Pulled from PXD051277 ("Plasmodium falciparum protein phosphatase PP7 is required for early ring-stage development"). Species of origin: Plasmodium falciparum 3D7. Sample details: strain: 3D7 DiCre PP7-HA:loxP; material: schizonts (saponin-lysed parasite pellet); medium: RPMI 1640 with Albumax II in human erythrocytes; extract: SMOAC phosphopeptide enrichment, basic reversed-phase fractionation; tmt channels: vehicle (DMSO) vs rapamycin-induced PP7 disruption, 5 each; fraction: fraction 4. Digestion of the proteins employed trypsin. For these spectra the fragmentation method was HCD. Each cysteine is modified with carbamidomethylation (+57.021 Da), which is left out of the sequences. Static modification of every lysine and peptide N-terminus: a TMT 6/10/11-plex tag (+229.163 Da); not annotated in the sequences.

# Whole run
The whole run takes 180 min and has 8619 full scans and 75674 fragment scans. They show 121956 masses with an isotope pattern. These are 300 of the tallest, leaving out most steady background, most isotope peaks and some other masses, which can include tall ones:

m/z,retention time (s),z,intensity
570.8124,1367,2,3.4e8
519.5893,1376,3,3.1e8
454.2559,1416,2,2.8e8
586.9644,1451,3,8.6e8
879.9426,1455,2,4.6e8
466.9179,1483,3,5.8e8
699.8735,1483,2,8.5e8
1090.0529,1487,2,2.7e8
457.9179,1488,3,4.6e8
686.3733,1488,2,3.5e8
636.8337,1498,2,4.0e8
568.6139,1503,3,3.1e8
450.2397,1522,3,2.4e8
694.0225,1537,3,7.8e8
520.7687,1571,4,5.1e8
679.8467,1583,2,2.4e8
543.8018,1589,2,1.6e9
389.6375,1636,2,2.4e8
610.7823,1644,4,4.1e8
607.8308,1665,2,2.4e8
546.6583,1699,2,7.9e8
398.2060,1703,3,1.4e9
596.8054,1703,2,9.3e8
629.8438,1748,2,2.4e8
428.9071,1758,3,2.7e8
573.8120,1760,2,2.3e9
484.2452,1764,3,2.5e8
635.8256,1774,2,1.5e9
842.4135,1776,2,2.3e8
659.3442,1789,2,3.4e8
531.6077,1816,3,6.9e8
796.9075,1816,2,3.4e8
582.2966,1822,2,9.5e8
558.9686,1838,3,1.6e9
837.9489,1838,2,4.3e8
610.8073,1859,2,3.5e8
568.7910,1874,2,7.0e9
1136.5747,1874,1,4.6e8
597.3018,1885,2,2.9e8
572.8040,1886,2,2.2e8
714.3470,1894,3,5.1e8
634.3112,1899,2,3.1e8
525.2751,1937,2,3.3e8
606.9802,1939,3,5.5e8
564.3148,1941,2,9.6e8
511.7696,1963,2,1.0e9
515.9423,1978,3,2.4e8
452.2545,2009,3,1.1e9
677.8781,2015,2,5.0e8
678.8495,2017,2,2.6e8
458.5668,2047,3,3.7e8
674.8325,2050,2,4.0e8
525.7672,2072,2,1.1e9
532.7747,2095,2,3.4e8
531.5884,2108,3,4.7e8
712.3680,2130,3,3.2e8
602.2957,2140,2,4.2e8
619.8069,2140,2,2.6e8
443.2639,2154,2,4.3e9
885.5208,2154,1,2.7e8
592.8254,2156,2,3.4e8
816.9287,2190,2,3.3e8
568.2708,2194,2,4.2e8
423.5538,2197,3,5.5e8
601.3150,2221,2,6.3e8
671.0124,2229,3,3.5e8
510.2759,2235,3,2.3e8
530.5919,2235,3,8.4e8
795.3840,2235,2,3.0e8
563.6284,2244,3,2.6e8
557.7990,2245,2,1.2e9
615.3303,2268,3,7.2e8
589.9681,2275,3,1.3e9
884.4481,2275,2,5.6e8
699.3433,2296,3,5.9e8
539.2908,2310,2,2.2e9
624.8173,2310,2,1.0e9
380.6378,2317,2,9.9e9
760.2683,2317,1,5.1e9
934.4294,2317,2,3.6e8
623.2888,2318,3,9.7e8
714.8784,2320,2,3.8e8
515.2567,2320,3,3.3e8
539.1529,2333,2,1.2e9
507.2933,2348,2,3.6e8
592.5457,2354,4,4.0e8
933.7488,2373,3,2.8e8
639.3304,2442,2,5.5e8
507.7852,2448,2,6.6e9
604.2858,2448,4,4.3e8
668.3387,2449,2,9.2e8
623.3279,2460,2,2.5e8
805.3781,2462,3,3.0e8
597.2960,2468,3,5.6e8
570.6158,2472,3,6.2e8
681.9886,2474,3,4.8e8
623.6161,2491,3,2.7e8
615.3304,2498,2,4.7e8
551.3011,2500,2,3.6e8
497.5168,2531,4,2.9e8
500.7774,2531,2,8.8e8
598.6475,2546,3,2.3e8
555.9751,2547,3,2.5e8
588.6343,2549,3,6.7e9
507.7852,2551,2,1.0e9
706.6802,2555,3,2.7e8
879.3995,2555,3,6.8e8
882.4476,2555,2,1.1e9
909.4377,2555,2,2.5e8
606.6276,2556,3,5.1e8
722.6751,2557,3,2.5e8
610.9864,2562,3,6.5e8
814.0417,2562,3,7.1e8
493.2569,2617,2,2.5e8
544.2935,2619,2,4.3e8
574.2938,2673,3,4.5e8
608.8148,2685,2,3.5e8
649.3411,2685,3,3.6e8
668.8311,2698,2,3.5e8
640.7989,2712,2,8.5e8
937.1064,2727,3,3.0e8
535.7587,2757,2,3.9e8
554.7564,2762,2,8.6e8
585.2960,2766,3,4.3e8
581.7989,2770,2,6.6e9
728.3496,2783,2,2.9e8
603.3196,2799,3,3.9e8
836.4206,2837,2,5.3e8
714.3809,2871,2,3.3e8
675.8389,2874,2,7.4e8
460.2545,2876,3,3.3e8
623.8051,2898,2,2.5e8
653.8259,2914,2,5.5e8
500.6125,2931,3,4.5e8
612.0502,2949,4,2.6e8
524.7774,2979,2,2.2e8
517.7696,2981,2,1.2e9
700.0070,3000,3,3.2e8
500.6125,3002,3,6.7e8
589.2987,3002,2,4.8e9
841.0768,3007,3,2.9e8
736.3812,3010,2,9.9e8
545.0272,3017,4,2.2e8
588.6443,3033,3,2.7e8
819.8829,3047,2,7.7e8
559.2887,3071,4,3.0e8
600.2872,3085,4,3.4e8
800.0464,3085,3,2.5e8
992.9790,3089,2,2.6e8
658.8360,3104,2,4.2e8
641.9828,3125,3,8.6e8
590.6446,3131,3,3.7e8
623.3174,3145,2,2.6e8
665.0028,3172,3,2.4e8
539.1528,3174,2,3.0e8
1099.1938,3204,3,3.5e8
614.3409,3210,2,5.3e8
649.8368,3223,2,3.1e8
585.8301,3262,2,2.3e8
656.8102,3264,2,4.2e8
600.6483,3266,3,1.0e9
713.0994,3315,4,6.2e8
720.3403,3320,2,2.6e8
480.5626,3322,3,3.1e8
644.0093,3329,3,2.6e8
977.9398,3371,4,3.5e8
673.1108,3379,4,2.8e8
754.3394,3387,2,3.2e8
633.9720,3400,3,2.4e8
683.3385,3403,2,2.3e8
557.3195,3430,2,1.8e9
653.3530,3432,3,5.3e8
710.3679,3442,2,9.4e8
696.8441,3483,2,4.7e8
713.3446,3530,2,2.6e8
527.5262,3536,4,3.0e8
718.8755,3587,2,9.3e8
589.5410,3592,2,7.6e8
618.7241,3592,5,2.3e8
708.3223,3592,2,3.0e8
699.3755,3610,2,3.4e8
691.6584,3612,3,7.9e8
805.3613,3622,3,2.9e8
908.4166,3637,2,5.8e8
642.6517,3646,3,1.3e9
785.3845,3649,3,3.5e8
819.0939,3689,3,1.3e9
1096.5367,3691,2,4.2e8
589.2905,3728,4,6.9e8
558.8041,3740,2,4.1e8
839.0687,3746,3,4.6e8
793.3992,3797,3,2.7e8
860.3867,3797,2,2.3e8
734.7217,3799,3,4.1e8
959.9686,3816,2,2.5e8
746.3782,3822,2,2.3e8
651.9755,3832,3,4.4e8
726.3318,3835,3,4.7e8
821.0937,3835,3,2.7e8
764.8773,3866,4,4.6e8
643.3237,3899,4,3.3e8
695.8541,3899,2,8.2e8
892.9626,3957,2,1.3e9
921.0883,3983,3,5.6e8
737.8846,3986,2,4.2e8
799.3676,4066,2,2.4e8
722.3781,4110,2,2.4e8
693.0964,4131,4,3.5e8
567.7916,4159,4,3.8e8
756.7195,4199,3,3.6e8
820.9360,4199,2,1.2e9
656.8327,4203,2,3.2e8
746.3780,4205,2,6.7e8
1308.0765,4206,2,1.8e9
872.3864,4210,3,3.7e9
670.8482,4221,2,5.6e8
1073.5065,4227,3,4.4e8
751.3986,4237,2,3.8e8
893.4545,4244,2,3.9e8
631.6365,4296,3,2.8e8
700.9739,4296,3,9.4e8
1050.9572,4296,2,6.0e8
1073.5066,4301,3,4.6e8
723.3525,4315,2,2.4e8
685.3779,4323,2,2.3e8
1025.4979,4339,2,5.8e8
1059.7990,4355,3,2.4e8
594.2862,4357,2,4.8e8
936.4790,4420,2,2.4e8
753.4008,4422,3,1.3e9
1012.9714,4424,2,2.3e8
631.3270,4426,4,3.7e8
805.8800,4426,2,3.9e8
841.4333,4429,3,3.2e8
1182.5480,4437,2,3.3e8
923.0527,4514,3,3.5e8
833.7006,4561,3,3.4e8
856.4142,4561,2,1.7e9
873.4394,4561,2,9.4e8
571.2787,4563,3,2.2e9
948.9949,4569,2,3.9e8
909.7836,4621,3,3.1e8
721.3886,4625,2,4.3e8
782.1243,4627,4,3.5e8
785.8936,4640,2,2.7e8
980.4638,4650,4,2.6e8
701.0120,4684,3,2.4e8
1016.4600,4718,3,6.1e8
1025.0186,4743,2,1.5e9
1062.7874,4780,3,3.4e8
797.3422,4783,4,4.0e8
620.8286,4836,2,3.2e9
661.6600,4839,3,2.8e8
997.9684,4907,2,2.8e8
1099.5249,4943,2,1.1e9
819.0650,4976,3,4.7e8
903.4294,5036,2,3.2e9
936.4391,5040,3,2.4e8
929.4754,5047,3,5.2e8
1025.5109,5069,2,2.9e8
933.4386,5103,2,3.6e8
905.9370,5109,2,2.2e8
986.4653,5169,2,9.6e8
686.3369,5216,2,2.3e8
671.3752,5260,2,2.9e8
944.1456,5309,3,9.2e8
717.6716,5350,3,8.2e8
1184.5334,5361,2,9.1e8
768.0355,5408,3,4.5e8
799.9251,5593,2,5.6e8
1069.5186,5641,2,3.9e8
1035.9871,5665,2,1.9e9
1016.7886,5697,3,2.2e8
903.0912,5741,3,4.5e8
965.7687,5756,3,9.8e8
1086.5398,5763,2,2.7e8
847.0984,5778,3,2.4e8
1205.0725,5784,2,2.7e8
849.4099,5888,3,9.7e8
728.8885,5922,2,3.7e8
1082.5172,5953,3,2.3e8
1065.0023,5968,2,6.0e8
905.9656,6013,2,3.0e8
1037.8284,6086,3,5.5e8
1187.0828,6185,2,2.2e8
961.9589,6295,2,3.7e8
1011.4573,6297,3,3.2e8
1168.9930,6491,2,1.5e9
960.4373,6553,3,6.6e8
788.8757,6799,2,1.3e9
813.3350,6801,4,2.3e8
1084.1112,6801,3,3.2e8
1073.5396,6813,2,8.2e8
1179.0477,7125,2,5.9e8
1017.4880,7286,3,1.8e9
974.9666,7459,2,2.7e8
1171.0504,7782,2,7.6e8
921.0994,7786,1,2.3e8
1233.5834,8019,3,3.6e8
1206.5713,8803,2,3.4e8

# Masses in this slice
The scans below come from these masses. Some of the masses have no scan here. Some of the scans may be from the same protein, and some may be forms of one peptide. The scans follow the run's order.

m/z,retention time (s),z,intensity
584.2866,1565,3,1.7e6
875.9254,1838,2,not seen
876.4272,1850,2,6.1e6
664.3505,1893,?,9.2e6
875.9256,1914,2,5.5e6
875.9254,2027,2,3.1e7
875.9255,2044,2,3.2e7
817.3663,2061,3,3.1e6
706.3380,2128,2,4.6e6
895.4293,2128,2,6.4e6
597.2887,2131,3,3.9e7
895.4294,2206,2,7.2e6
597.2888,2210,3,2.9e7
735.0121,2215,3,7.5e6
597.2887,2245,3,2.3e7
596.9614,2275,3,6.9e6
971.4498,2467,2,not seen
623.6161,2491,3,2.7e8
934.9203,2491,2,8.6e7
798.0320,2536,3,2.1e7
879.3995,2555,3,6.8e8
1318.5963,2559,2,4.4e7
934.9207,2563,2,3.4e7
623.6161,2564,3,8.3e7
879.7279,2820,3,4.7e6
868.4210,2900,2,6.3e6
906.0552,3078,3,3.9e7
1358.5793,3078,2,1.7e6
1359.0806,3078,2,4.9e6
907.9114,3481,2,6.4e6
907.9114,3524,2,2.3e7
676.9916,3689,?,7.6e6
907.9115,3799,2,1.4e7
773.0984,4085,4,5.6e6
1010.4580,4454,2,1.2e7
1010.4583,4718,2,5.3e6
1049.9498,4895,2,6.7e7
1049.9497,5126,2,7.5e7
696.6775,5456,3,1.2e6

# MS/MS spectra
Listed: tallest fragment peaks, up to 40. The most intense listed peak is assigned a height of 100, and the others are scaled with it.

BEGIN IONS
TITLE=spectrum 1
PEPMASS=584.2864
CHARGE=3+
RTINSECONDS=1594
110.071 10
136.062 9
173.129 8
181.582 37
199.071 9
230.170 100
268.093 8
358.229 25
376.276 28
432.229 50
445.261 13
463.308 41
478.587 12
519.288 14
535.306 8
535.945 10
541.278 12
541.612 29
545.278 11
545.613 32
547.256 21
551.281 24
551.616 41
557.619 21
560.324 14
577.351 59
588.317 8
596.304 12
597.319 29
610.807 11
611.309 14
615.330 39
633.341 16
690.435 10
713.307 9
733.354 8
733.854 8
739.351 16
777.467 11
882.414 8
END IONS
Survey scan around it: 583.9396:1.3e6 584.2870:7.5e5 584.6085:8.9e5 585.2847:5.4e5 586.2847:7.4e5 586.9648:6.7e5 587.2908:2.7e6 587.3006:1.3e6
Possible identities: {"QSS[Phospho]M[Oxidation]TNSINSK": "70%", "QSSM[Oxidation]T[Phospho]NSINSK": "20%"}
Source protein: Uncharacterized protein (PF3D7_0822900, Q8IB63)
Annotated peaks for the first candidate: cleaved tag (230.170), b1 (358.229), y1 (376.276), b2 (445.261), y2 (463.308), y3-NH3 (560.324), y3 (577.351), y4 (690.435), y5 (777.467)

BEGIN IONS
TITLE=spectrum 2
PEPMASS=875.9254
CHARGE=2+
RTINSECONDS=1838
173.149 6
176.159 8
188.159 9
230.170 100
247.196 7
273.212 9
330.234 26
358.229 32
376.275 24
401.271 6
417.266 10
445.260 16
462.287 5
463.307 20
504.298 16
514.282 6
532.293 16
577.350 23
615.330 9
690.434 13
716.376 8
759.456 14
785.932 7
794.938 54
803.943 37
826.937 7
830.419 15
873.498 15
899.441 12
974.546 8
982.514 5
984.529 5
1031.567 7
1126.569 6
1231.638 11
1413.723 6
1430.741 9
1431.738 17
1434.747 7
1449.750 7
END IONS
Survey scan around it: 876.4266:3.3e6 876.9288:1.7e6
Possible identities: {"QSSM[Oxidation]TNS[Phospho]INSK": "98%"}
Source protein: Uncharacterized protein (PF3D7_0822900, Q8IB63)
Annotated peaks: cleaved tag (230.170), a1 (330.234), b1 (358.229), y1 (376.275), a2 (417.266), b2 (445.260), y2 (463.307), a3 (504.298), b3-H2O (514.282), b3 (532.293), y3 (577.350), b4-CH4SO (615.330), y4 (690.434), b5-CH4SO (716.376), y5-H3PO4 (759.456), parent-H3PO4²⁺ (826.937), b6-CH4SO (830.419), y6-H3PO4 (873.498), y7-H3PO4 (974.546)

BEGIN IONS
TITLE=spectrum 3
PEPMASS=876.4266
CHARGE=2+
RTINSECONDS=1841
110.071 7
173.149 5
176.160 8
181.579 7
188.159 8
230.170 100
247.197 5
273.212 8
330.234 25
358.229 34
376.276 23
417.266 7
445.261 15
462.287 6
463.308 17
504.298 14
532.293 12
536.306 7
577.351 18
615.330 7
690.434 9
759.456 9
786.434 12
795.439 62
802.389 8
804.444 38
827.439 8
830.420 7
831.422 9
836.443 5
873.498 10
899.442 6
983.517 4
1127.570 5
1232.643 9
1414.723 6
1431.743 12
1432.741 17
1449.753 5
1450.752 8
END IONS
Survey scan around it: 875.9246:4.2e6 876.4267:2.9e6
Possible identities: {"QSSM[Oxidation]TNS[Phospho]INSK via the M+1 peak": "90%"}
Source protein: Uncharacterized protein (PF3D7_0822900, Q8IB63)
Annotated peaks: cleaved tag (230.170), a1 (330.234), b1 (358.229), y1 (376.276), a2 (417.266), b2 (445.261), y2 (463.308), a3 (504.298), b3 (532.293), y3 (577.351), b4-CH4SO (615.330), y4 (690.434), y5-H3PO4 (759.456), b6-CH4SO (830.420), b6-CH4SO 13C (831.422), y6-H3PO4 (873.498)

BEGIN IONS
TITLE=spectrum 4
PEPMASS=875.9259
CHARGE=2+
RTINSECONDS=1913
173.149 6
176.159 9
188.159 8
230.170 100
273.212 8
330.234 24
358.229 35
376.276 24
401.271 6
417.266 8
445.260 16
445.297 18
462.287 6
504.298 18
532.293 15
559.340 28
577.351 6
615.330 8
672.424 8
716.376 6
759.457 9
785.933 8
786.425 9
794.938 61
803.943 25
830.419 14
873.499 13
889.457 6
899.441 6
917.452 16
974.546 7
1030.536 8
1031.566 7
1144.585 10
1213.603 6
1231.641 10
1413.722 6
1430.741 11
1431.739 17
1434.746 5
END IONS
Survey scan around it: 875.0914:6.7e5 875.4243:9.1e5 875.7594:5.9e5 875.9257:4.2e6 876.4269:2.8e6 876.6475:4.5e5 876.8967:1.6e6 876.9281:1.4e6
The same precursor as scan 2. A modification may sit on another residue here, which would move the fragments between the two sites. The peaks in common include scan 2's b1, b2, b3 and y1.
Possible identities: {"QSSM[Oxidation]TNSINS[Phospho]K": "98%"}
Source protein: Uncharacterized protein (PF3D7_0822900, Q8IB63)
Annotated peaks: cleaved tag (230.170), a1 (330.234), b1 (358.229), y1 (376.276), a2 (417.266), b2 (445.260), y2-H3PO4 (445.297), a3 (504.298), b3 (532.293), y3-H3PO4 (559.340), b4-CH4SO (615.330), y4-H3PO4 (672.424), b5-CH4SO (716.376), y5-H3PO4 (759.457), b6-CH4SO (830.419), y6-H3PO4 (873.499), b7-CH4SO (917.452), y7-H3PO4 (974.546), b8-CH4SO (1030.536), b9-CH4SO (1144.585)

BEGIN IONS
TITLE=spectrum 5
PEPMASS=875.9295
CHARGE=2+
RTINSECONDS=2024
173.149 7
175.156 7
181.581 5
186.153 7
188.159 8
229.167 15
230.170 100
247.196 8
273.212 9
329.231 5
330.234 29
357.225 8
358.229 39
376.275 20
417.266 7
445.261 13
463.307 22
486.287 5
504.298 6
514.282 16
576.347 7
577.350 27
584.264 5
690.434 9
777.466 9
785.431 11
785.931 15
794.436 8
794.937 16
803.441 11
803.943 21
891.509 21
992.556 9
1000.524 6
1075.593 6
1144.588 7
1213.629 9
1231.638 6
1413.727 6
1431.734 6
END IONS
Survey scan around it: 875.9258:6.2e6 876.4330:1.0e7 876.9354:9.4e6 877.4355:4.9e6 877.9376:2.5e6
Same precursor as scan 4, but 2 min later. A modification may sit on another residue here, which would move the fragments between the two sites. Shared peaks include scan 4's b1, b2 and y1.
Possible identities: {"QSS[Phospho]M[Oxidation]TNSINSK": "95%"}
Source protein: Uncharacterized protein (PF3D7_0822900, Q8IB63)
Annotated peaks: cleaved tag (230.170), a1 (330.234), b1 (358.229), y1 (376.275), a2 (417.266), b2 (445.261), y2 (463.307), b3-H3PO4 (514.282), y3 (577.350), a3 (584.264), y4 (690.434), y5 (777.466), y6 (891.509), y7 (992.556), y8-CH4SO (1075.593)

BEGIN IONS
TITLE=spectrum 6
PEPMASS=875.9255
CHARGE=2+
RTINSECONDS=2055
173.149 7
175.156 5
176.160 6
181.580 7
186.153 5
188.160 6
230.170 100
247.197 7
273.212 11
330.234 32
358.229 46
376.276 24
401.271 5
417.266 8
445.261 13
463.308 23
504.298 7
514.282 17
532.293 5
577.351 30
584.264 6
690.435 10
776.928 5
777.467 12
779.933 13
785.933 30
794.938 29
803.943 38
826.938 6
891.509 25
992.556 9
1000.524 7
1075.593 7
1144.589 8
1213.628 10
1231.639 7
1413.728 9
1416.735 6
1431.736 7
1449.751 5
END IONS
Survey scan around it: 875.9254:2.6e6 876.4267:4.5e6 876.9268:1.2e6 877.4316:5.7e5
Same precursor as scan 2, but 4 min later. A modification may sit on another residue here, which would move the fragments between the two sites. The peaks in common include that scan's b1, b2, y1, y2, y3 and y4.
Possible identities: {"QSS[Phospho]M[Oxidation]TNSINSK": "70%", "QSSM[Oxidation]T[Phospho]NSINSK": "25%"}
Source protein: Uncharacterized protein (PF3D7_0822900, Q8IB63)
Annotated peaks for the first candidate: cleaved tag (230.170), a1 (330.234), b1 (358.229), y1 (376.276), a2 (417.266), b2 (445.261), y2 (463.308), b3-H3PO4 (514.282), y3 (577.351), a3 (584.264), y4 (690.435), y5 (777.467), parent-H3PO4²⁺ (826.938), y6 (891.509), y7 (992.556), y8-CH4SO (1075.593)

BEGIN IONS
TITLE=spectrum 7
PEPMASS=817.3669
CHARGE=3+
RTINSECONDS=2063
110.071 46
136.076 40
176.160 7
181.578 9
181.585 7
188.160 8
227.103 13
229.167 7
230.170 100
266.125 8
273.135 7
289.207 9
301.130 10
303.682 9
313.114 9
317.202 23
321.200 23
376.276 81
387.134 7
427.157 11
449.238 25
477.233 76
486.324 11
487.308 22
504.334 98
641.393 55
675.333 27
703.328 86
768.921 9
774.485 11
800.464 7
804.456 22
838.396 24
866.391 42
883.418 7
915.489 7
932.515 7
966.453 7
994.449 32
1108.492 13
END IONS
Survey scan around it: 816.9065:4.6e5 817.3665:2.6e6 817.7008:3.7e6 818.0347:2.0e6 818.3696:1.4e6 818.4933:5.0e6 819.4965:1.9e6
Possible identities: {"SCPEYQNS[Phospho]NEQYHQK": "99%"}
Source protein: Uncharacterized protein (PF3D7_0822900, Q8IB63)
Annotated peaks: immonium H (110.071), immonium Y (136.076), internal PE (227.103), cleaved tag (230.170), internal HQ (266.125), internal YH-CO (273.135), a1 (289.207), internal YH (301.130), b1 (317.202), y3²⁺ (321.200), y1 (376.276), internal CPE (387.134), a2 (449.238), b2 (477.233), y2-H2O (486.324), y2-NH3 (487.308), y2 (504.334), y3 (641.393), a4 (675.333), b4 (703.328), y4 (804.456), a5 (838.396), b5 (866.391), y5-NH3 (915.489), y5 (932.515), a6 (966.453), b6 (994.449), b7 (1108.492)

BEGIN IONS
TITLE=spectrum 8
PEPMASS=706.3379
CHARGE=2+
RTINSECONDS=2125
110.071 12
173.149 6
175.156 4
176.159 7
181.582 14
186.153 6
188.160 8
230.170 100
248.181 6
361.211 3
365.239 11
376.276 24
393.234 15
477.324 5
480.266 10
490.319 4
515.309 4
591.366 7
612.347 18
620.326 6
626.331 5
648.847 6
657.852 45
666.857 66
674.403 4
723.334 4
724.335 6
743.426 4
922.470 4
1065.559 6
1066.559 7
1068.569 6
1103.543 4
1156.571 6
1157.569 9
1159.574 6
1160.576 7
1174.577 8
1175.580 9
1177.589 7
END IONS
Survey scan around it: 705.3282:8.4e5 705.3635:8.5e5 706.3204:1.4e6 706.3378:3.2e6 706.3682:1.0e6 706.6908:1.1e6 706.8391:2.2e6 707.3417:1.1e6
Possible identities: {"YSCT[Phospho]NTK": "99%"}
Source protein: Uncharacterized protein (PF3D7_0822900, Q8IB63)
Annotated peaks: cleaved tag (230.170), a1 (365.239), y1 (376.276), b1 (393.234), y2 (477.324), b2 (480.266), y3 (591.366), y4-H3PO4 (674.403), b4-H3PO4 (723.334)

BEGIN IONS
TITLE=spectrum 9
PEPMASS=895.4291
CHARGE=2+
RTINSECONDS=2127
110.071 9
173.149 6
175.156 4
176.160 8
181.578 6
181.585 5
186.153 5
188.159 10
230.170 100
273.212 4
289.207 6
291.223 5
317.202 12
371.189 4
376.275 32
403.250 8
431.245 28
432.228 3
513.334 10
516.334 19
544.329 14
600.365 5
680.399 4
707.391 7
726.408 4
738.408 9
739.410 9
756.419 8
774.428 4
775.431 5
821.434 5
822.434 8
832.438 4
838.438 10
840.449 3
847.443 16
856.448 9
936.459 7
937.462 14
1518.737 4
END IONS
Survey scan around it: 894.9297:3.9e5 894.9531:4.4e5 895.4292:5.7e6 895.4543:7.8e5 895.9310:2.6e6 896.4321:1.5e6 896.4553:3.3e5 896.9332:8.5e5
Possible identities: {"SNIYNN[Deamidated]S[Phospho]SSHK": "90%"}
Source protein: Uncharacterized protein (PF3D7_0822900, Q8IB63)
Annotated peaks: immonium H (110.071), cleaved tag (230.170), a1 (289.207), b1 (317.202), y1 (376.275), a2 (403.250), b2 (431.245), y2 (513.334), a3 (516.334), b3 (544.329), y3 (600.365), b4 (707.391), y5-H3PO4 (756.419), b5 (821.434), b6 (936.459)

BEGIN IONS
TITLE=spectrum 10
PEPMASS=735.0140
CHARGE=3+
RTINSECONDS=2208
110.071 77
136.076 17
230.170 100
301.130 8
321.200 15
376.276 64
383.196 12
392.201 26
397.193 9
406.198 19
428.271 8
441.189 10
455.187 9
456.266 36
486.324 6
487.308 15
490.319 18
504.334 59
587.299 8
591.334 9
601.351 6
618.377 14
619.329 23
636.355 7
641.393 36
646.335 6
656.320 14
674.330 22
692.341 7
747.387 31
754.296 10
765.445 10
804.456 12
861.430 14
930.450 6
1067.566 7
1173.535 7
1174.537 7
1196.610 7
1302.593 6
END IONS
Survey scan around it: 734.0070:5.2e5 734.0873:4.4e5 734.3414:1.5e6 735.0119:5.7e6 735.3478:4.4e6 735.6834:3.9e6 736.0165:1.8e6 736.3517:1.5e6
Relative to scan 7, the neutral mass is about 247.06 Da lighter. Recurring here: that scan's y1, y2, y3, y3²⁺ and y4. Shifted by that mass: scan 7's b4 to 456.266 (b2 here), b5 to 619.329 (b3 here), b6 to 747.387 (b4 here), b7 to 861.430 (b5 here).
Possible identities: {"PEYQNS[Phospho]NEQYHQK": "99%"}
Source protein: Uncharacterized protein (PF3D7_0822900, Q8IB63)
Annotated peaks: immonium H (110.071), immonium Y (136.076), cleaved tag (230.170), internal YH (301.130), y3²⁺ (321.200), y1 (376.276), a2 (428.271), b2 (456.266), y2-H2O (486.324), y2-NH3 (487.308), y2 (504.334), a3 (591.334), b3 (619.329), y3 (641.393), b4 (747.387), y4 (804.456), b5 (861.430), b6-H3PO4 (930.450), b8-H3PO4 (1173.535), b8-H3PO4 13C (1174.537)

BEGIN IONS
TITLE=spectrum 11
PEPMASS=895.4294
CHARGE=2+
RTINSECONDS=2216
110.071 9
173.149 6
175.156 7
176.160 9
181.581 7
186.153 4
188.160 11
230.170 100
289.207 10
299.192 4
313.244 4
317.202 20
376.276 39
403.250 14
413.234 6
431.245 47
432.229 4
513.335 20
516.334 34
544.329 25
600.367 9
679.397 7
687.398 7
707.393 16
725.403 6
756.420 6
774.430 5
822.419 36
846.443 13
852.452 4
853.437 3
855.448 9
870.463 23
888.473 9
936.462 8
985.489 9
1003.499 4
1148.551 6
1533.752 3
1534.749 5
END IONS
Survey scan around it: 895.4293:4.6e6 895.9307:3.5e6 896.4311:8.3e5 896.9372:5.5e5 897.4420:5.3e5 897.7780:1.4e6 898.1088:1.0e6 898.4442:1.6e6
Same precursor as scan 9. A modification may sit on another residue here, which would move the fragments between the two sites. The peaks in common include scan 9's b1, b2, b3, y1, y2 and y3.
Possible identities: {"SNIY[Phospho]N[Deamidated]NSSSHK": "85%"}
Source protein: Uncharacterized protein (PF3D7_0822900, Q8IB63)
Annotated peaks: immonium H (110.071), cleaved tag (230.170), a1 (289.207), b1 (317.202), y1 (376.276), a2 (403.250), b2-H2O (413.234), b2 (431.245), y2 (513.335), a3 (516.334), b3 (544.329), y3 (600.367), y4 (687.398), y5-H2O (756.420), y5 (774.430), parent-H3PO4²⁺ (846.443), y6-H2O (870.463), y6 (888.473), y7-H2O (985.489), y7 (1003.499)

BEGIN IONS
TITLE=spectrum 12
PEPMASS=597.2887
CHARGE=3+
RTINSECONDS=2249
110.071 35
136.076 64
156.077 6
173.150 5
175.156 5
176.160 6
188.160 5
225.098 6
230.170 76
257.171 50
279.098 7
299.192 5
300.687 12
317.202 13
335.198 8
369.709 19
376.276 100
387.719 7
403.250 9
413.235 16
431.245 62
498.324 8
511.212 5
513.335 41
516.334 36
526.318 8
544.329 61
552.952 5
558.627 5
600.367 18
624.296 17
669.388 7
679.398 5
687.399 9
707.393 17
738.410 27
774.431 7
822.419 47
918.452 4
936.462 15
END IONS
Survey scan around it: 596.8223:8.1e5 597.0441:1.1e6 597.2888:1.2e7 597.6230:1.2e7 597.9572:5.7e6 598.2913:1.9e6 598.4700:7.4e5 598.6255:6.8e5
Possible identities: {"SNIY[Phospho]NN[Deamidated]SSSHK": "45%", "SNIY[Phospho]N[Deamidated]NSSSHK": "25%"}
Source protein: Uncharacterized protein (PF3D7_0822900, Q8IB63), if the peptide is right
Annotated peaks for the first candidate: immonium H (110.071), immonium Y (136.076), internal SH (225.098), cleaved tag (230.170), y2²⁺ (257.171), y3²⁺ (300.687), b1 (317.202), y4-H2O²⁺ (335.198), y1 (376.276), y5²⁺ (387.719), a2 (403.250), b2-H2O (413.235), b2 (431.245), y2 (513.335), a3 (516.334), b3-H2O (526.318), b3 (544.329), y3 (600.367), y4-H2O (669.388), y4 (687.399), y5 (774.431)

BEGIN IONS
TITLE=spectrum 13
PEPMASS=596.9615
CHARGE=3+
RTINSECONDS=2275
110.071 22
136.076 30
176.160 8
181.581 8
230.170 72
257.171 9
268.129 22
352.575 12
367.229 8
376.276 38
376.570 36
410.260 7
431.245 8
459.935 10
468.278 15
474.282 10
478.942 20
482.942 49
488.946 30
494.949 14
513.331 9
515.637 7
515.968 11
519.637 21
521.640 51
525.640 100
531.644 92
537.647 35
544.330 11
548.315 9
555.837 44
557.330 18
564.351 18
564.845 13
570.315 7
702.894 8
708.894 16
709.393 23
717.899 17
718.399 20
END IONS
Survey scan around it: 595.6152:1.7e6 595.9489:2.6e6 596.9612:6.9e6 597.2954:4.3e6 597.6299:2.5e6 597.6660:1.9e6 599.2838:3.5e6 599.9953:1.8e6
Possible identities: {"SNIY[Phospho]NNSSSHK": "35%", "SNIYNNSS[Phospho]SHK": "20%", "SNIYNNSSS[Phospho]HK": "20%", "SNIYNNS[Phospho]SSHK": "15%"}
Source protein: Uncharacterized protein (PF3D7_0822900, Q8IB63)
Annotated peaks for the first candidate: immonium H (110.071), immonium Y (136.076), cleaved tag (230.170), y2²⁺ (257.171), y1 (376.276), b2 (431.245), y2 (513.331), b3 (544.330)

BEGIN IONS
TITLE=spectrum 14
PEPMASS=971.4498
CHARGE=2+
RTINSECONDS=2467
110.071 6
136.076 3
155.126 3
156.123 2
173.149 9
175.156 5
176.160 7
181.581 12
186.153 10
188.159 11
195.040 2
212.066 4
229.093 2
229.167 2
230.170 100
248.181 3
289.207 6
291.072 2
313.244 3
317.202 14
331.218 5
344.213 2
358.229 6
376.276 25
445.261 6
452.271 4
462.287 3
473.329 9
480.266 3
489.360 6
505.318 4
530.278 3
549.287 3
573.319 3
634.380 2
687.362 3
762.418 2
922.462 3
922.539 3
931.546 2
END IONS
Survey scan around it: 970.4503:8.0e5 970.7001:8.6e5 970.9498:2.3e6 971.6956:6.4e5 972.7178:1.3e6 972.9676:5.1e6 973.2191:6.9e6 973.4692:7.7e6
Possible identities: {"SYS[Phospho]STTNEEQEK via the M+1 peak": "40%", "SYSS[Phospho]TTNEEQEK via the M+1 peak": "15%", "SYSST[Phospho]TNEEQEK via the M+1 peak": "10%", "SYSSTT[Phospho]NEEQEK via the M+1 peak": "10%"}
Source protein: Uncharacterized protein (PF3D7_0822900, Q8IB63), if the peptide is right
Annotated peaks for the first candidate: immonium Y (136.076), cleaved tag (230.170), a1 (289.207), b1 (317.202), y1 (376.276), a2 (452.271), b2 (480.266), y2 (505.318), b3-H3PO4 (549.287), y4 (762.418)

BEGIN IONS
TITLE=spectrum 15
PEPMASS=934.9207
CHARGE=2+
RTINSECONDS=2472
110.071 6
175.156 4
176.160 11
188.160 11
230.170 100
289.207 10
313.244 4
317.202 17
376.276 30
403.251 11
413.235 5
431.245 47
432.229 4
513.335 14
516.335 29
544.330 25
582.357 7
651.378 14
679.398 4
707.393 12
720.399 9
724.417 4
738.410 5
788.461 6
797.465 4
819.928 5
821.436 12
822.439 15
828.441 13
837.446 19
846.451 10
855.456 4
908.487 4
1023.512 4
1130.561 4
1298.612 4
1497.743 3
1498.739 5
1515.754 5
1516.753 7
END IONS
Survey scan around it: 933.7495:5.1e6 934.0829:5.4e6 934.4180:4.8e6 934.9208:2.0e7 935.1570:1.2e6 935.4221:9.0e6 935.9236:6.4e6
Possible identities: {"SNIYNNS[Phospho]SS[Phospho]HK": "50%", "SNIYNNSS[Phospho]S[Phospho]HK": "40%", "SNIYNNS[Phospho]S[Phospho]SHK": "10%"}
Source protein: Uncharacterized protein (PF3D7_0822900, Q8IB63)
Annotated peaks for the first candidate: immonium H (110.071), cleaved tag (230.170), a1 (289.207), b1 (317.202), y1 (376.276), a2 (403.251), b2-H2O (413.235), b2 (431.245), y2 (513.335), a3 (516.335), b3 (544.330), y3-H3PO4 (582.357), a4 (679.398), b4 (707.393), b5 (821.436)

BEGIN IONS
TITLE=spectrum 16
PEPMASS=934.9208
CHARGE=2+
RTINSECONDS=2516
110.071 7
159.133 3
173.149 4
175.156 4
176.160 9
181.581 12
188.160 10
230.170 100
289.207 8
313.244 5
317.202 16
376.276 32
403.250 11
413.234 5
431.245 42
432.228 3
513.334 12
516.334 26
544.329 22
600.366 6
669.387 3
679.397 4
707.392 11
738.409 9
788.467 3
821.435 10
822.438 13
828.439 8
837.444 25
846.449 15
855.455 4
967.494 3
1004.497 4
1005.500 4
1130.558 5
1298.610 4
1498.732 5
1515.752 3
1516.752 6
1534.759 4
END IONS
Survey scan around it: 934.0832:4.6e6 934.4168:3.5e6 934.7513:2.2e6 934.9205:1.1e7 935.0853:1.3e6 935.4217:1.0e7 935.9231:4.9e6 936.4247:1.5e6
Compared with scan 11, the neutral mass is about 78.98 Da heavier. The peaks in common include that scan's b1, b2, b3, y1, y2 and y3.
Possible identities: {"SNIYNNS[Phospho]S[Phospho]SHK": "95%"}
Source protein: Uncharacterized protein (PF3D7_0822900, Q8IB63)
Annotated peaks: immonium H (110.071), cleaved tag (230.170), a1 (289.207), b1 (317.202), y1 (376.276), a2 (403.250), b2-H2O (413.234), b2 (431.245), y2 (513.334), a3 (516.334), b3 (544.329), y3 (600.366), y4-H3PO4 (669.387), a4 (679.397), b4 (707.392), b5 (821.435), b7-H3PO4 (1004.497), b7-H3PO4 13C (1005.500)

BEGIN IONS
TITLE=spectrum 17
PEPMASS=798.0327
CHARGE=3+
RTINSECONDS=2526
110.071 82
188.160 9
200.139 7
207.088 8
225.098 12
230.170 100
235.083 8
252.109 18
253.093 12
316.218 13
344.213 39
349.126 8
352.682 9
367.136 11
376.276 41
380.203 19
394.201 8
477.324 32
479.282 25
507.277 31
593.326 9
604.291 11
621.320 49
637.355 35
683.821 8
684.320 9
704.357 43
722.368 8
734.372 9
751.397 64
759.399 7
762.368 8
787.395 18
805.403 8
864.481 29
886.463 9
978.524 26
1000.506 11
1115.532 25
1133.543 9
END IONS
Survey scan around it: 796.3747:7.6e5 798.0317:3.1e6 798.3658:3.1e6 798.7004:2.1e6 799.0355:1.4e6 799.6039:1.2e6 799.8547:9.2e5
Possible identities: {"NYNT[Phospho]M[Oxidation]VNDHNINCTK": "99%"}
Source protein: Uncharacterized protein (PF3D7_0822900, Q8IB63)
Annotated peaks: immonium H (110.071), internal DH-CO (225.098), cleaved tag (230.170), internal HN (252.109), internal DH (253.093), a1 (316.218), b1 (344.213), internal NDH (367.136), y1 (376.276), y2 (477.324), a2 (479.282), b2 (507.277), a3 (593.326), b3-NH3 (604.291), b3 (621.320), y3 (637.355), b4-H3PO4 (704.357), y10²⁺ (722.368), y4-NH3 (734.372), y4 (751.397), y5 (864.481), y6 (978.524)

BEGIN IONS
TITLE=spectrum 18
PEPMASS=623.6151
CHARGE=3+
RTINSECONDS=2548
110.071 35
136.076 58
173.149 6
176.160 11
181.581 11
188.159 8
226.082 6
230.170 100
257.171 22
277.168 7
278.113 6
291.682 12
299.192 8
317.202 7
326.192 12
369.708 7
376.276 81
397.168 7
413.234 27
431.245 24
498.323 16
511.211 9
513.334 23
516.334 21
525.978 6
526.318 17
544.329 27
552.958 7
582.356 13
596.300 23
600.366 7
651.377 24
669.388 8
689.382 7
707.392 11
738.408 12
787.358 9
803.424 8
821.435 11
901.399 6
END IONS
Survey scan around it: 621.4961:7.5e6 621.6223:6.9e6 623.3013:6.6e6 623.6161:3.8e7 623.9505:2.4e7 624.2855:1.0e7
Possible identities: {"S[Phospho]NIYNNSSS[Phospho]HK": "35%", "S[Phospho]NIYNNSS[Phospho]SHK": "20%", "SNIYNNS[Phospho]SS[Phospho]HK": "15%", "SNIYNNS[Phospho]S[Phospho]SHK": "15%"}
Source protein: Uncharacterized protein (PF3D7_0822900, Q8IB63)
Annotated peaks for the first candidate: immonium H (110.071), immonium Y (136.076), cleaved tag (230.170), y2²⁺ (257.171), internal YN (278.113), y3-H3PO4²⁺ (291.682), y1 (376.276), b1 (397.168), b2-H3PO4 (413.234), b2 (511.211), y2 (513.334), b3-H3PO4 (526.318), y3-H3PO4 (582.356), a3 (596.300), y4-H3PO4 (669.388), b4-H3PO4 (689.382), b4 (787.358), b5-H3PO4 (803.424), b5 (901.399)

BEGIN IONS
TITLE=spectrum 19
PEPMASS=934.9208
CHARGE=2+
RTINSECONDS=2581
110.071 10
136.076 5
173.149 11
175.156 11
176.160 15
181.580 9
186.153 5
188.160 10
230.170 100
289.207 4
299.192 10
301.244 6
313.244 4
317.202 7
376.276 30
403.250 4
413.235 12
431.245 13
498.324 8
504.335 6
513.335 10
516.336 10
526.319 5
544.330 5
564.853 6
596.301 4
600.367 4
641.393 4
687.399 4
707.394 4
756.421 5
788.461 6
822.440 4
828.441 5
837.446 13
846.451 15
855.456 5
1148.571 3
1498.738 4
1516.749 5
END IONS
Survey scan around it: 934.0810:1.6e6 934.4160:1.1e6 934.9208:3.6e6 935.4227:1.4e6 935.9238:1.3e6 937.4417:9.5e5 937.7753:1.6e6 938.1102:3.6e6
The same precursor as scan 16. A modification may sit on another residue here, which would move the fragments between the two sites. Recurring here: scan 16's b1, b2, b3, y1, y2 and y3.
Possible identities: {"SNIY[Phospho]NNS[Phospho]SSHK": "90%"}
Source protein: Uncharacterized protein (PF3D7_0822900, Q8IB63)
Annotated peaks: immonium H (110.071), immonium Y (136.076), cleaved tag (230.170), a1 (289.207), b1 (317.202), y1 (376.276), a2 (403.250), b2-H2O (413.235), b2 (431.245), y2 (513.335), a3 (516.336), b3-H2O (526.319), b3 (544.330), y3 (600.367), y4 (687.399), y5-H3PO4 (756.421)

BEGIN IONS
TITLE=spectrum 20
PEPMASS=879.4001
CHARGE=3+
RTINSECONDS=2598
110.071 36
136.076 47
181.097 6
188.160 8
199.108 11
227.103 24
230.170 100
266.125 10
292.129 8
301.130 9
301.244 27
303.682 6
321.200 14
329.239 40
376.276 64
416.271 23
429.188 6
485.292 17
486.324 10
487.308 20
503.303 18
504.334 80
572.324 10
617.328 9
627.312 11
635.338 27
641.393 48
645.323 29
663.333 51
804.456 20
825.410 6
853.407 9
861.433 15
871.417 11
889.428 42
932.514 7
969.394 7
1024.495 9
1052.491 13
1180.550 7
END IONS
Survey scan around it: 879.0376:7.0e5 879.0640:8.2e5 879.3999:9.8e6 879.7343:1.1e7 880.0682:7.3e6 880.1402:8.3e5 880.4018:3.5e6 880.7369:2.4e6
Compared with scan 7, the neutral mass is about 186.10 Da heavier. The peaks in common include scan 7's y1, y2, y3, y3²⁺, y4 and y5. Shifted by that mass: scan 7's b1 to 503.303 (b3 here), b2 to 663.333 (b4 here), b4 to 889.428 (b6 here), b5 to 1052.491 (b7 here), b6 to 1180.550 (b8 here).
Possible identities: {"VSSCPEYQNS[Phospho]NEQYHQK": "99%"}
Source protein: Uncharacterized protein (PF3D7_0822900, Q8IB63)
Annotated peaks: immonium H (110.071), immonium Y (136.076), internal PE-CO (199.108), internal PE (227.103), cleaved tag (230.170), internal HQ (266.125), internal YQ (292.129), internal YH (301.130), a1 (301.244), y3²⁺ (321.200), b1 (329.239), y1 (376.276), b2 (416.271), internal QYH (429.188), b3-H2O (485.292), y2-H2O (486.324), y2-NH3 (487.308), b3 (503.303), y2 (504.334), a4 (635.338), y3 (641.393), b4-H2O (645.323), b4 (663.333), y4 (804.456), a6 (861.433), b6-H2O (871.417), b6 (889.428), y5 (932.514), a7 (1024.495), b7 (1052.491), b8 (1180.550)

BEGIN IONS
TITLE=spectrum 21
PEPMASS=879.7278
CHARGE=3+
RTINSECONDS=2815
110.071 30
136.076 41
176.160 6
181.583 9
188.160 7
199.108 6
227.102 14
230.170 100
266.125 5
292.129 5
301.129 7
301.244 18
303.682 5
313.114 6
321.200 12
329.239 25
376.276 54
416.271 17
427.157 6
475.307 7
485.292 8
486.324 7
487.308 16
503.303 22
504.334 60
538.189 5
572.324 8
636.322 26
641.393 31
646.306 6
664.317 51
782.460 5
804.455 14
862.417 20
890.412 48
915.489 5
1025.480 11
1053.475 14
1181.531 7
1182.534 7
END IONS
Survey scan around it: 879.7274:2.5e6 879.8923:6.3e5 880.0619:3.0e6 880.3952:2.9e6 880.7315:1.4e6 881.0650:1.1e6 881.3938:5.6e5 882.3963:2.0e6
Possible identities: {"VSSCPEY[Phospho]QN[Deamidated]SNEQYHQK": "40%", "VSSCPEY[Phospho]QNSN[Deamidated]EQYHQK": "25%", "VSSCPEY[Phospho]Q[Deamidated]NSNEQYHQK": "10%", "VSSCPEY[Phospho]QNSNEQ[Deamidated]YHQK": "5%"}
Source protein: Uncharacterized protein (PF3D7_0822900, Q8IB63), if the peptide is right
Annotated peaks for the first candidate: immonium H (110.071), immonium Y (136.076), internal PE-CO (199.108), internal PE (227.102), cleaved tag (230.170), internal HQ (266.125), internal QY (292.129), internal YH (301.129), a1 (301.244), y3²⁺ (321.200), b1 (329.239), y1 (376.276), b2 (416.271), a3 (475.307), b3-H2O (485.292), y2-H2O (486.324), y2-NH3 (487.308), b3 (503.303), y2 (504.334), y3 (641.393), y4 (804.455), y5-NH3 (915.489)

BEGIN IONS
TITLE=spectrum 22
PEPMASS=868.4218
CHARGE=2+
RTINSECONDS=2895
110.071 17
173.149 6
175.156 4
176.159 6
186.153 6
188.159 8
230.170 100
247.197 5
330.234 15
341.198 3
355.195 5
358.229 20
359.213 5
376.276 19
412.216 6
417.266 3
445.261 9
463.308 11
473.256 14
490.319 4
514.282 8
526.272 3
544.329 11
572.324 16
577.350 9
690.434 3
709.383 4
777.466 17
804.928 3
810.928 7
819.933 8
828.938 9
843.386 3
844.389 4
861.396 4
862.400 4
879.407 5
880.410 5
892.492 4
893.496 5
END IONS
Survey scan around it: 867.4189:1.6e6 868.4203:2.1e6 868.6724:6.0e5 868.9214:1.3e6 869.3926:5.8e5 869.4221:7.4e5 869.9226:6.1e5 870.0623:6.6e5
Relative to scan 2, this peptide measures about 15.01 Da lighter. The peaks in common include scan 2's b1, b2, y1, y2, y3 and y4.
Possible identities: {"QSSMT[Phospho]N[Deamidated]SINSK": "80%"}
Source protein: Uncharacterized protein (PF3D7_0822900, Q8IB63), if the peptide is right
Annotated peaks: cleaved tag (230.170), a1 (330.234), b1 (358.229), y1 (376.276), a2 (417.266), b2 (445.261), y2 (463.308), b3-H2O (514.282), y3 (577.350), y4 (690.434), y5 (777.466), b6-H3PO4 (861.396), b6-H3PO4 13C (862.400), y6 (892.492)

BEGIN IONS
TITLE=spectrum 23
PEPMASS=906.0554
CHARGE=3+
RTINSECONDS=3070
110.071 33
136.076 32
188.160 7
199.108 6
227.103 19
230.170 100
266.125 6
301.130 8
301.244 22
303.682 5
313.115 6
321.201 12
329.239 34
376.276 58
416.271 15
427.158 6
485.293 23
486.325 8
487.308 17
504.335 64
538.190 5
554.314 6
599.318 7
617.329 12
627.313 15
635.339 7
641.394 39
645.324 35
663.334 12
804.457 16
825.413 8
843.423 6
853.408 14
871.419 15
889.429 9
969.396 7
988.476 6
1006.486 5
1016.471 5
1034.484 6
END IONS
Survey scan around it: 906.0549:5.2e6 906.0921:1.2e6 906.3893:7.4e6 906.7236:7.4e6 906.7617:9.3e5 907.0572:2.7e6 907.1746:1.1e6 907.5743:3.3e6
Against scan 20, this peptide measures about 79.97 Da heavier. Shared peaks include scan 20's b1, b2, y1, y2, y3, y3²⁺ and y4. Moved by the same mass: that scan's b6 to 969.396.
Possible identities: {"VSS[Phospho]CPEYQNS[Phospho]NEQYHQK": "85%", "VSS[Phospho]CPEY[Phospho]QNSNEQYHQK": "5%"}
Source protein: Uncharacterized protein (PF3D7_0822900, Q8IB63)
Annotated peaks for the first candidate: immonium H (110.071), immonium Y (136.076), internal PE-CO (199.108), internal PE (227.103), cleaved tag (230.170), internal HQ (266.125), internal YH (301.130), a1 (301.244), y3²⁺ (321.201), b1 (329.239), y1 (376.276), b2 (416.271), b3-H3PO4 (485.293), y2-H2O (486.325), y2-NH3 (487.308), y2 (504.335), y3 (641.394), b4-H3PO4 (645.324), y4 (804.457), b6-H3PO4 (871.419), b6 (969.396), b7-H3PO4 (1034.484)

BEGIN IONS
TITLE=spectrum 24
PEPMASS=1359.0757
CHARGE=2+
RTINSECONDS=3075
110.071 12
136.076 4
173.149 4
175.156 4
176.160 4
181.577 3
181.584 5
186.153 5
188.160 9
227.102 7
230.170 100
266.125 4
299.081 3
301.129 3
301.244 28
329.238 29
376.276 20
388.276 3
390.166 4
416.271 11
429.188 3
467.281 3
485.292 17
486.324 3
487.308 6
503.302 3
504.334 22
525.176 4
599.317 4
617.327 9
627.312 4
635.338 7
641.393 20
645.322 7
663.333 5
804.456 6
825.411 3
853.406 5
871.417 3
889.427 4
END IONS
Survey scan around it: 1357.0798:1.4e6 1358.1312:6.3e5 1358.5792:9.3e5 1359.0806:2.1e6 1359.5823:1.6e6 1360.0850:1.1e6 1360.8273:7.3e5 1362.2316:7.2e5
Possible identities: {"VSSCPEY[Phospho]QNS[Phospho]NEQYHQK via the M+1 peak": "65%", "VSSCPEY[Phospho]QN[Deamidated]S[Phospho]NEQYHQK": "10%", "VSSCPEY[Phospho]QNS[Phospho]N[Deamidated]EQYHQK": "10%", "VSSCPEY[Phospho]QNS[Phospho]NEQ[Deamidated]YHQK": "5%"}
Source protein: Uncharacterized protein (PF3D7_0822900, Q8IB63)
Annotated peaks for the first candidate: immonium H (110.071), immonium Y (136.076), internal PE (227.102), cleaved tag (230.170), internal HQ (266.125), internal YH (301.129), a1 (301.244), b1 (329.238), y1 (376.276), a2 (388.276), b2 (416.271), internal QYH (429.188), b3-H2O (485.292), y2-H2O (486.324), y2-NH3 (487.308), b3 (503.302), y2 (504.334), a4 (635.338), y3 (641.393), b4-H2O (645.322), b4 (663.333), y4 (804.456), b6-H2O (871.417), b6 (889.427)

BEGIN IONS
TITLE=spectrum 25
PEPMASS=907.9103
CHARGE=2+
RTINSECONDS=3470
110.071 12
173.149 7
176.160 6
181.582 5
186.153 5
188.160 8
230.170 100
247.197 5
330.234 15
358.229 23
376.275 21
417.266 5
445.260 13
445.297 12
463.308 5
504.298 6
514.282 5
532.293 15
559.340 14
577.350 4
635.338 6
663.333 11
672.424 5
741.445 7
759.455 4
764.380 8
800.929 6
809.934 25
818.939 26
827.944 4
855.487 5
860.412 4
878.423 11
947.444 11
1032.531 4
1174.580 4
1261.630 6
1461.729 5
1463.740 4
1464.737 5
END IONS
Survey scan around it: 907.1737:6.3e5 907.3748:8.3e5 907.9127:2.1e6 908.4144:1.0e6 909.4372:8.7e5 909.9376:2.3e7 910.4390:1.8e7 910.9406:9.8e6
Compared with scan 5, this peptide measures about 63.96 Da heavier. The peaks in common include that scan's b1, b2 and y1.
Possible identities: {"QSSMTNS[Phospho]INS[Phospho]K": "95%"}
Source protein: Uncharacterized protein (PF3D7_0822900, Q8IB63)
Annotated peaks: cleaved tag (230.170), a1 (330.234), b1 (358.229), y1 (376.275), a2 (417.266), b2 (445.260), y2-H3PO4 (445.297), a3 (504.298), b3-H2O (514.282), b3 (532.293), y3-H3PO4 (559.340), a4 (635.338), b4 (663.333), y4-H3PO4 (672.424), b5 (764.380), b6-H2O (860.412), b6 (878.423), b7-H3PO4 (947.444), b9-H3PO4 (1174.580)

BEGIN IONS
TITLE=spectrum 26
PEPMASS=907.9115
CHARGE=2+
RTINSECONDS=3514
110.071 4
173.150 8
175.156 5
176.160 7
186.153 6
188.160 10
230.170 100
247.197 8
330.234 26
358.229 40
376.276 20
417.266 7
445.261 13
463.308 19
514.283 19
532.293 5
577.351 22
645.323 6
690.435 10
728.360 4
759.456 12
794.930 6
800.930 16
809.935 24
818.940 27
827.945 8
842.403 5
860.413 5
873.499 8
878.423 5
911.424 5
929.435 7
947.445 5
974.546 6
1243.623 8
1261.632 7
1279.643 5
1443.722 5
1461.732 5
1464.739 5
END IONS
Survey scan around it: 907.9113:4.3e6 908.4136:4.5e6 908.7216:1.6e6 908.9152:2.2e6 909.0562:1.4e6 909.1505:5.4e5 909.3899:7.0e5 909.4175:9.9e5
Same precursor as scan 25. A modification may sit on another residue here, which would move the fragments between the two sites. The peaks in common include scan 25's b1, b2 and y1.
Possible identities: {"QSS[Phospho]MTNS[Phospho]INSK": "75%", "QSSMT[Phospho]NS[Phospho]INSK": "20%"}
Source protein: Uncharacterized protein (PF3D7_0822900, Q8IB63)
Annotated peaks for the first candidate: cleaved tag (230.170), a1 (330.234), b1 (358.229), y1 (376.276), a2 (417.266), b2 (445.261), y2 (463.308), b3-H3PO4 (514.283), y3 (577.351), b4-H3PO4 (645.323), y4 (690.435), y5-H3PO4 (759.456), b6-H3PO4 (860.413), y6-H3PO4 (873.499), y7-H3PO4 (974.546)

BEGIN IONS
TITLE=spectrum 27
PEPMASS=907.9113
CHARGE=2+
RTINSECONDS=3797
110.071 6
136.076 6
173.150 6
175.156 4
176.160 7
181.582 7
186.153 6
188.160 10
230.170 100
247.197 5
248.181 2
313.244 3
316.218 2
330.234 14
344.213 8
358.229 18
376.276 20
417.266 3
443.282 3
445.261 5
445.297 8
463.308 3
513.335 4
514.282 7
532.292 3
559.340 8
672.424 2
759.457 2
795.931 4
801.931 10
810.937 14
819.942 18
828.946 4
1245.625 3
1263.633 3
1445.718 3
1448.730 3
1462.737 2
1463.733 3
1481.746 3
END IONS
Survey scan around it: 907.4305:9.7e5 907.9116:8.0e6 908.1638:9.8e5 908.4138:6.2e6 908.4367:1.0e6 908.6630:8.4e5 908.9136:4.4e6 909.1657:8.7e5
The same precursor as scan 25, but 5 min later. A modification may sit on another residue here, which would move the fragments between the two sites. Recurring here: scan 25's b1, b2, b3 and y1.
Possible identities: {"QSSMT[Phospho]NSINS[Phospho]K": "75%", "QSS[Phospho]MTNSINS[Phospho]K": "10%"}
Source protein: Uncharacterized protein (PF3D7_0822900, Q8IB63)
Annotated peaks for the first candidate: cleaved tag (230.170), a1 (330.234), b1 (358.229), y1 (376.276), a2 (417.266), b2 (445.261), y2-H3PO4 (445.297), b3-H2O (514.282), b3 (532.292), y3-H3PO4 (559.340), y4-H3PO4 (672.424), y5-H3PO4 (759.457)

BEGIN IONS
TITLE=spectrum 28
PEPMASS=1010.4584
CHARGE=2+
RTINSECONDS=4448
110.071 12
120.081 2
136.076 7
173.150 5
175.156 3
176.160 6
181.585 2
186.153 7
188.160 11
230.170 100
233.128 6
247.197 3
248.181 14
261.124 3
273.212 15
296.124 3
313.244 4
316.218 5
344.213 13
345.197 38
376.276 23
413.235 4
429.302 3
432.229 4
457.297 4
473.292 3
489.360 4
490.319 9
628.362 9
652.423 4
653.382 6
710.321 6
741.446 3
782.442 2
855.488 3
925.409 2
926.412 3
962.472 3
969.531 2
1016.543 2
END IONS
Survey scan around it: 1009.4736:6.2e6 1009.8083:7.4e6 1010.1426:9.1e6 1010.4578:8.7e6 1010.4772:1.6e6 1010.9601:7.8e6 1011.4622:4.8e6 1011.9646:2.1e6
Possible identities: {"N[Deamidated]SYDT[Phospho]NSFQYNK": "45%"}
Source protein: Uncharacterized protein (PF3D7_0822900, Q8IB63), if the peptide is right
Annotated peaks: immonium F (120.081), immonium Y (136.076), cleaved tag (230.170), b1 (345.197), y1 (376.276), b2 (432.229), y2-NH3 (473.292), y2 (490.319), y3 (653.382), b4 (710.321)

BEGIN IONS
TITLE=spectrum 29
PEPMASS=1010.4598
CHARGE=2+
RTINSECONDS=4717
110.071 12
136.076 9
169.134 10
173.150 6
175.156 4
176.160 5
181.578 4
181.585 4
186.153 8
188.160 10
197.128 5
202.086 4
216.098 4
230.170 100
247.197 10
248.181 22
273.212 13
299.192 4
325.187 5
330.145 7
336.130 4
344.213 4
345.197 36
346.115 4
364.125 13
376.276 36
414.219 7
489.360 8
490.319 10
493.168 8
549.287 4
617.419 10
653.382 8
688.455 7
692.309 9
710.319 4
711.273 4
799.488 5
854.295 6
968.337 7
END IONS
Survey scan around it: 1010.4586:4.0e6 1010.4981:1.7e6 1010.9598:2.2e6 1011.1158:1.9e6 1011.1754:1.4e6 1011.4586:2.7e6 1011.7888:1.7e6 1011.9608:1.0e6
Possible identities: not identified

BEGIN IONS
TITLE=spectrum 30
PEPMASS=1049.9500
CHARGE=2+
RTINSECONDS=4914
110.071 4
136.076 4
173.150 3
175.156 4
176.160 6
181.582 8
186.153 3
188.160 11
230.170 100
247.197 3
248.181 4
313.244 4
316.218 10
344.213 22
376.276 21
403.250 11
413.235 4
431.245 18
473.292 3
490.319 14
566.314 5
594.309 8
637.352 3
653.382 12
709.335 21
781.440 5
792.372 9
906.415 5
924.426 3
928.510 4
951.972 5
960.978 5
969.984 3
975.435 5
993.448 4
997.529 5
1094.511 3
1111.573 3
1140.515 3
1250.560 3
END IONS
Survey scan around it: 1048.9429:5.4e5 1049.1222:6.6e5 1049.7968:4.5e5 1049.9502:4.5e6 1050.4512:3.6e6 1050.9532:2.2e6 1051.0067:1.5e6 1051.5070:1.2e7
Possible identities: {"NSYDT[Phospho]NS[Phospho]FQYNK": "99%"}
Source protein: Uncharacterized protein (PF3D7_0822900, Q8IB63)
Annotated peaks: immonium Y (136.076), cleaved tag (230.170), a1 (316.218), b1 (344.213), y1 (376.276), a2 (403.250), b2-H2O (413.235), b2 (431.245), y2-NH3 (473.292), y2 (490.319), a3 (566.314), b3 (594.309), y3 (653.382), b4 (709.335), y4 (781.440), b5-H3PO4 (792.372), b6-H3PO4 (906.415), y5 (928.510), y6-H3PO4 (997.529), y7-H3PO4 (1111.573)

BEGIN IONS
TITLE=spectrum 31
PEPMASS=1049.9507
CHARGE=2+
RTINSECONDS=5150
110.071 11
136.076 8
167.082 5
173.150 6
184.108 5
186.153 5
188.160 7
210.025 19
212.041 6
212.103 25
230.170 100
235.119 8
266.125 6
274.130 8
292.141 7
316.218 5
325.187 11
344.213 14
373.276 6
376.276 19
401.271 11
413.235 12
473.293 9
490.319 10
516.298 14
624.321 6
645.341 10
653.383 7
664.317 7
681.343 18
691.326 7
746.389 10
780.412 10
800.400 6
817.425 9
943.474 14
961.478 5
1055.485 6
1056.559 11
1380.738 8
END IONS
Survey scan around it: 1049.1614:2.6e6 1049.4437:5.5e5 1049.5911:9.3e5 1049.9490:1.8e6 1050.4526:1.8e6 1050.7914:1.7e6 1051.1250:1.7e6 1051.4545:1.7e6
The same precursor as scan 30, but 4 min later. A modification may sit on another residue here, which would move the fragments between the two sites. Shared peaks include that scan's b1, y1, y2 and y3.
Possible identities: {"NS[Phospho]YDT[Phospho]NSFQYNK": "50%", "NS[Phospho]YDTNS[Phospho]FQYNK": "40%"}
Source protein: Uncharacterized protein (PF3D7_0822900, Q8IB63)
Annotated peaks for the first candidate: immonium Y (136.076), cleaved tag (230.170), a1 (316.218), b1 (344.213), y1 (376.276), b2-H3PO4 (413.235), y2-NH3 (473.293), y2 (490.319), y3 (653.383), y9-H3PO4²⁺ (664.317), b4-H3PO4 (691.326)

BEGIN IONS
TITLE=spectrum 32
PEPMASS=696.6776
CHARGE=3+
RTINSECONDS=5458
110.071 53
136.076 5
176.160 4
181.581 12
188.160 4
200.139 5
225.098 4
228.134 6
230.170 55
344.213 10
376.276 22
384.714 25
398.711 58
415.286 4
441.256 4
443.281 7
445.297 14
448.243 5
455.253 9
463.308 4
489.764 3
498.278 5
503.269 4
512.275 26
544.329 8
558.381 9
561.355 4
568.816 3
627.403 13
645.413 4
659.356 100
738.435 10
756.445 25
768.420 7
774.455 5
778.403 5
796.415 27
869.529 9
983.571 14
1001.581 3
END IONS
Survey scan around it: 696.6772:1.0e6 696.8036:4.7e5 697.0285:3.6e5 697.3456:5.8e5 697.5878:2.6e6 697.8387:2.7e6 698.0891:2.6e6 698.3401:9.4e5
Possible identities: {"NVTDHINIES[Phospho]IS[Phospho]K": "99%"}
Source protein: Uncharacterized protein (PF3D7_0822900, Q8IB63)
Annotated peaks: immonium H (110.071), internal IN-CO (200.139), internal IN (228.134), cleaved tag (230.170), b1 (344.213), y1 (376.276), b5²⁺ (398.711), a2 (415.286), b2 (443.281), y2-H3PO4 (445.297), b6²⁺ (455.253), b7-H2O²⁺ (503.269), b7²⁺ (512.275), b3 (544.329), y3-H3PO4 (558.381), b8²⁺ (568.816), b4 (659.356), a5 (768.420), b5-H2O (778.403), b5 (796.415)

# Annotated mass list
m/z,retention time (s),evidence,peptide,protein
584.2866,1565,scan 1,QSS[Phospho]M[Oxidation]TNSINSK (site uncertain),Uncharacterized protein (Q8IB63)
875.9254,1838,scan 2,QSSM[Oxidation]TNS[Phospho]INSK,Uncharacterized protein (Q8IB63)
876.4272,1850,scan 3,QSSM[Oxidation]TNS[Phospho]INSK via the M+1 peak,Uncharacterized protein (Q8IB63)
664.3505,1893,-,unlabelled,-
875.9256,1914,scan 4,QSSM[Oxidation]TNSINS[Phospho]K,Uncharacterized protein (Q8IB63)
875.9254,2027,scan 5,QSS[Phospho]M[Oxidation]TNSINSK,Uncharacterized protein (Q8IB63)
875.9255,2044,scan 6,QSS[Phospho]M[Oxidation]TNSINSK (site uncertain),Uncharacterized protein (Q8IB63)
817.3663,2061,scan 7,SCPEYQNS[Phospho]NEQYHQK,Uncharacterized protein (Q8IB63)
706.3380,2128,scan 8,YSCT[Phospho]NTK,Uncharacterized protein (Q8IB63)
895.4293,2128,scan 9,SNIYNN[Deamidated]S[Phospho]SSHK,Uncharacterized protein (Q8IB63)
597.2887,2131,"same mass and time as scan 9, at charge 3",SNIYNN[Deamidated]S[Phospho]SSHK,Uncharacterized protein (Q8IB63)
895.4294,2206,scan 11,SNIY[Phospho]N[Deamidated]NSSSHK,Uncharacterized protein (Q8IB63)
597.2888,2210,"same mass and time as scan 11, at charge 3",SNIY[Phospho]N[Deamidated]NSSSHK,Uncharacterized protein (Q8IB63)
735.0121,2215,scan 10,PEYQNS[Phospho]NEQYHQK,Uncharacterized protein (Q8IB63)
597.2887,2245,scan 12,SNIY[Phospho]NN[Deamidated]SSSHK (only a guess),"Uncharacterized protein (Q8IB63), if the peptide is right"
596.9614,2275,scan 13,SNIY[Phospho]NNSSSHK (site uncertain),Uncharacterized protein (Q8IB63)
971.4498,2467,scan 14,SYS[Phospho]STTNEEQEK via the M+1 peak (only a guess),"Uncharacterized protein (Q8IB63), if the peptide is right"
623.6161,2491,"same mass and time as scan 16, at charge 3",SNIYNNS[Phospho]S[Phospho]SHK,Uncharacterized protein (Q8IB63)
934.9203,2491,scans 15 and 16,SNIYNNS[Phospho]S[Phospho]SHK,Uncharacterized protein (Q8IB63)
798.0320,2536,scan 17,NYNT[Phospho]M[Oxidation]VNDHNINCTK,Uncharacterized protein (Q8IB63)
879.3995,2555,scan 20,VSSCPEYQNS[Phospho]NEQYHQK,Uncharacterized protein (Q8IB63)
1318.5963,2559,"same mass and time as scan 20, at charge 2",VSSCPEYQNS[Phospho]NEQYHQK,Uncharacterized protein (Q8IB63)
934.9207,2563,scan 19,SNIY[Phospho]NNS[Phospho]SSHK,Uncharacterized protein (Q8IB63)
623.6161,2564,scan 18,S[Phospho]NIYNNSSS[Phospho]HK (site uncertain),Uncharacterized protein (Q8IB63)
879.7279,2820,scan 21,VSSCPEY[Phospho]QN[Deamidated]SNEQYHQK (only a guess),"Uncharacterized protein (Q8IB63), if the peptide is right"
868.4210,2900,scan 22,QSSMT[Phospho]N[Deamidated]SINSK (uncertain),"Uncharacterized protein (Q8IB63), if the peptide is right"
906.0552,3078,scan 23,VSS[Phospho]CPEYQNS[Phospho]NEQYHQK (site uncertain),Uncharacterized protein (Q8IB63)
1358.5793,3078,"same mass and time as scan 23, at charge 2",VSS[Phospho]CPEYQNS[Phospho]NEQYHQK (site uncertain),Uncharacterized protein (Q8IB63)
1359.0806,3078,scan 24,VSSCPEY[Phospho]QNS[Phospho]NEQYHQK via the M+1 peak (uncertain),Uncharacterized protein (Q8IB63)
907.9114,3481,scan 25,QSSMTNS[Phospho]INS[Phospho]K,Uncharacterized protein (Q8IB63)
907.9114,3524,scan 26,QSS[Phospho]MTNS[Phospho]INSK (site uncertain),Uncharacterized protein (Q8IB63)
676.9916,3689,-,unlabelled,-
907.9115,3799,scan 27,QSSMT[Phospho]NSINS[Phospho]K (site uncertain),Uncharacterized protein (Q8IB63)
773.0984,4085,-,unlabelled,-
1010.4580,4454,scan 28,N[Deamidated]SYDT[Phospho]NSFQYNK (only a guess),"Uncharacterized protein (Q8IB63), if the peptide is right"
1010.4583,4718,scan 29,unlabelled,-
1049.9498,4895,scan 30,NSYDT[Phospho]NS[Phospho]FQYNK,Uncharacterized protein (Q8IB63)
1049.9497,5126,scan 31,NS[Phospho]YDT[Phospho]NSFQYNK (site uncertain),Uncharacterized protein (Q8IB63)
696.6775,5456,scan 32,NVTDHINIES[Phospho]IS[Phospho]K,Uncharacterized protein (Q8IB63)

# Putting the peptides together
- Scans 1, 2, 3, 4, 5, 6, 7, 8, 9, 10, 11, 13, 15, 16, 17, 18, 19, 20, 23, 24, 25, 26, 27, 30, 31 and 32: 9 peptides of Uncharacterized protein (PF3D7_0822900, Q8IB63). These scans cover residues 613-624, 667-681, 727-733, 814-826 and 968-1006 of its 1176 residues. Scans 12, 14, 21, 22 and 28 may belong here too.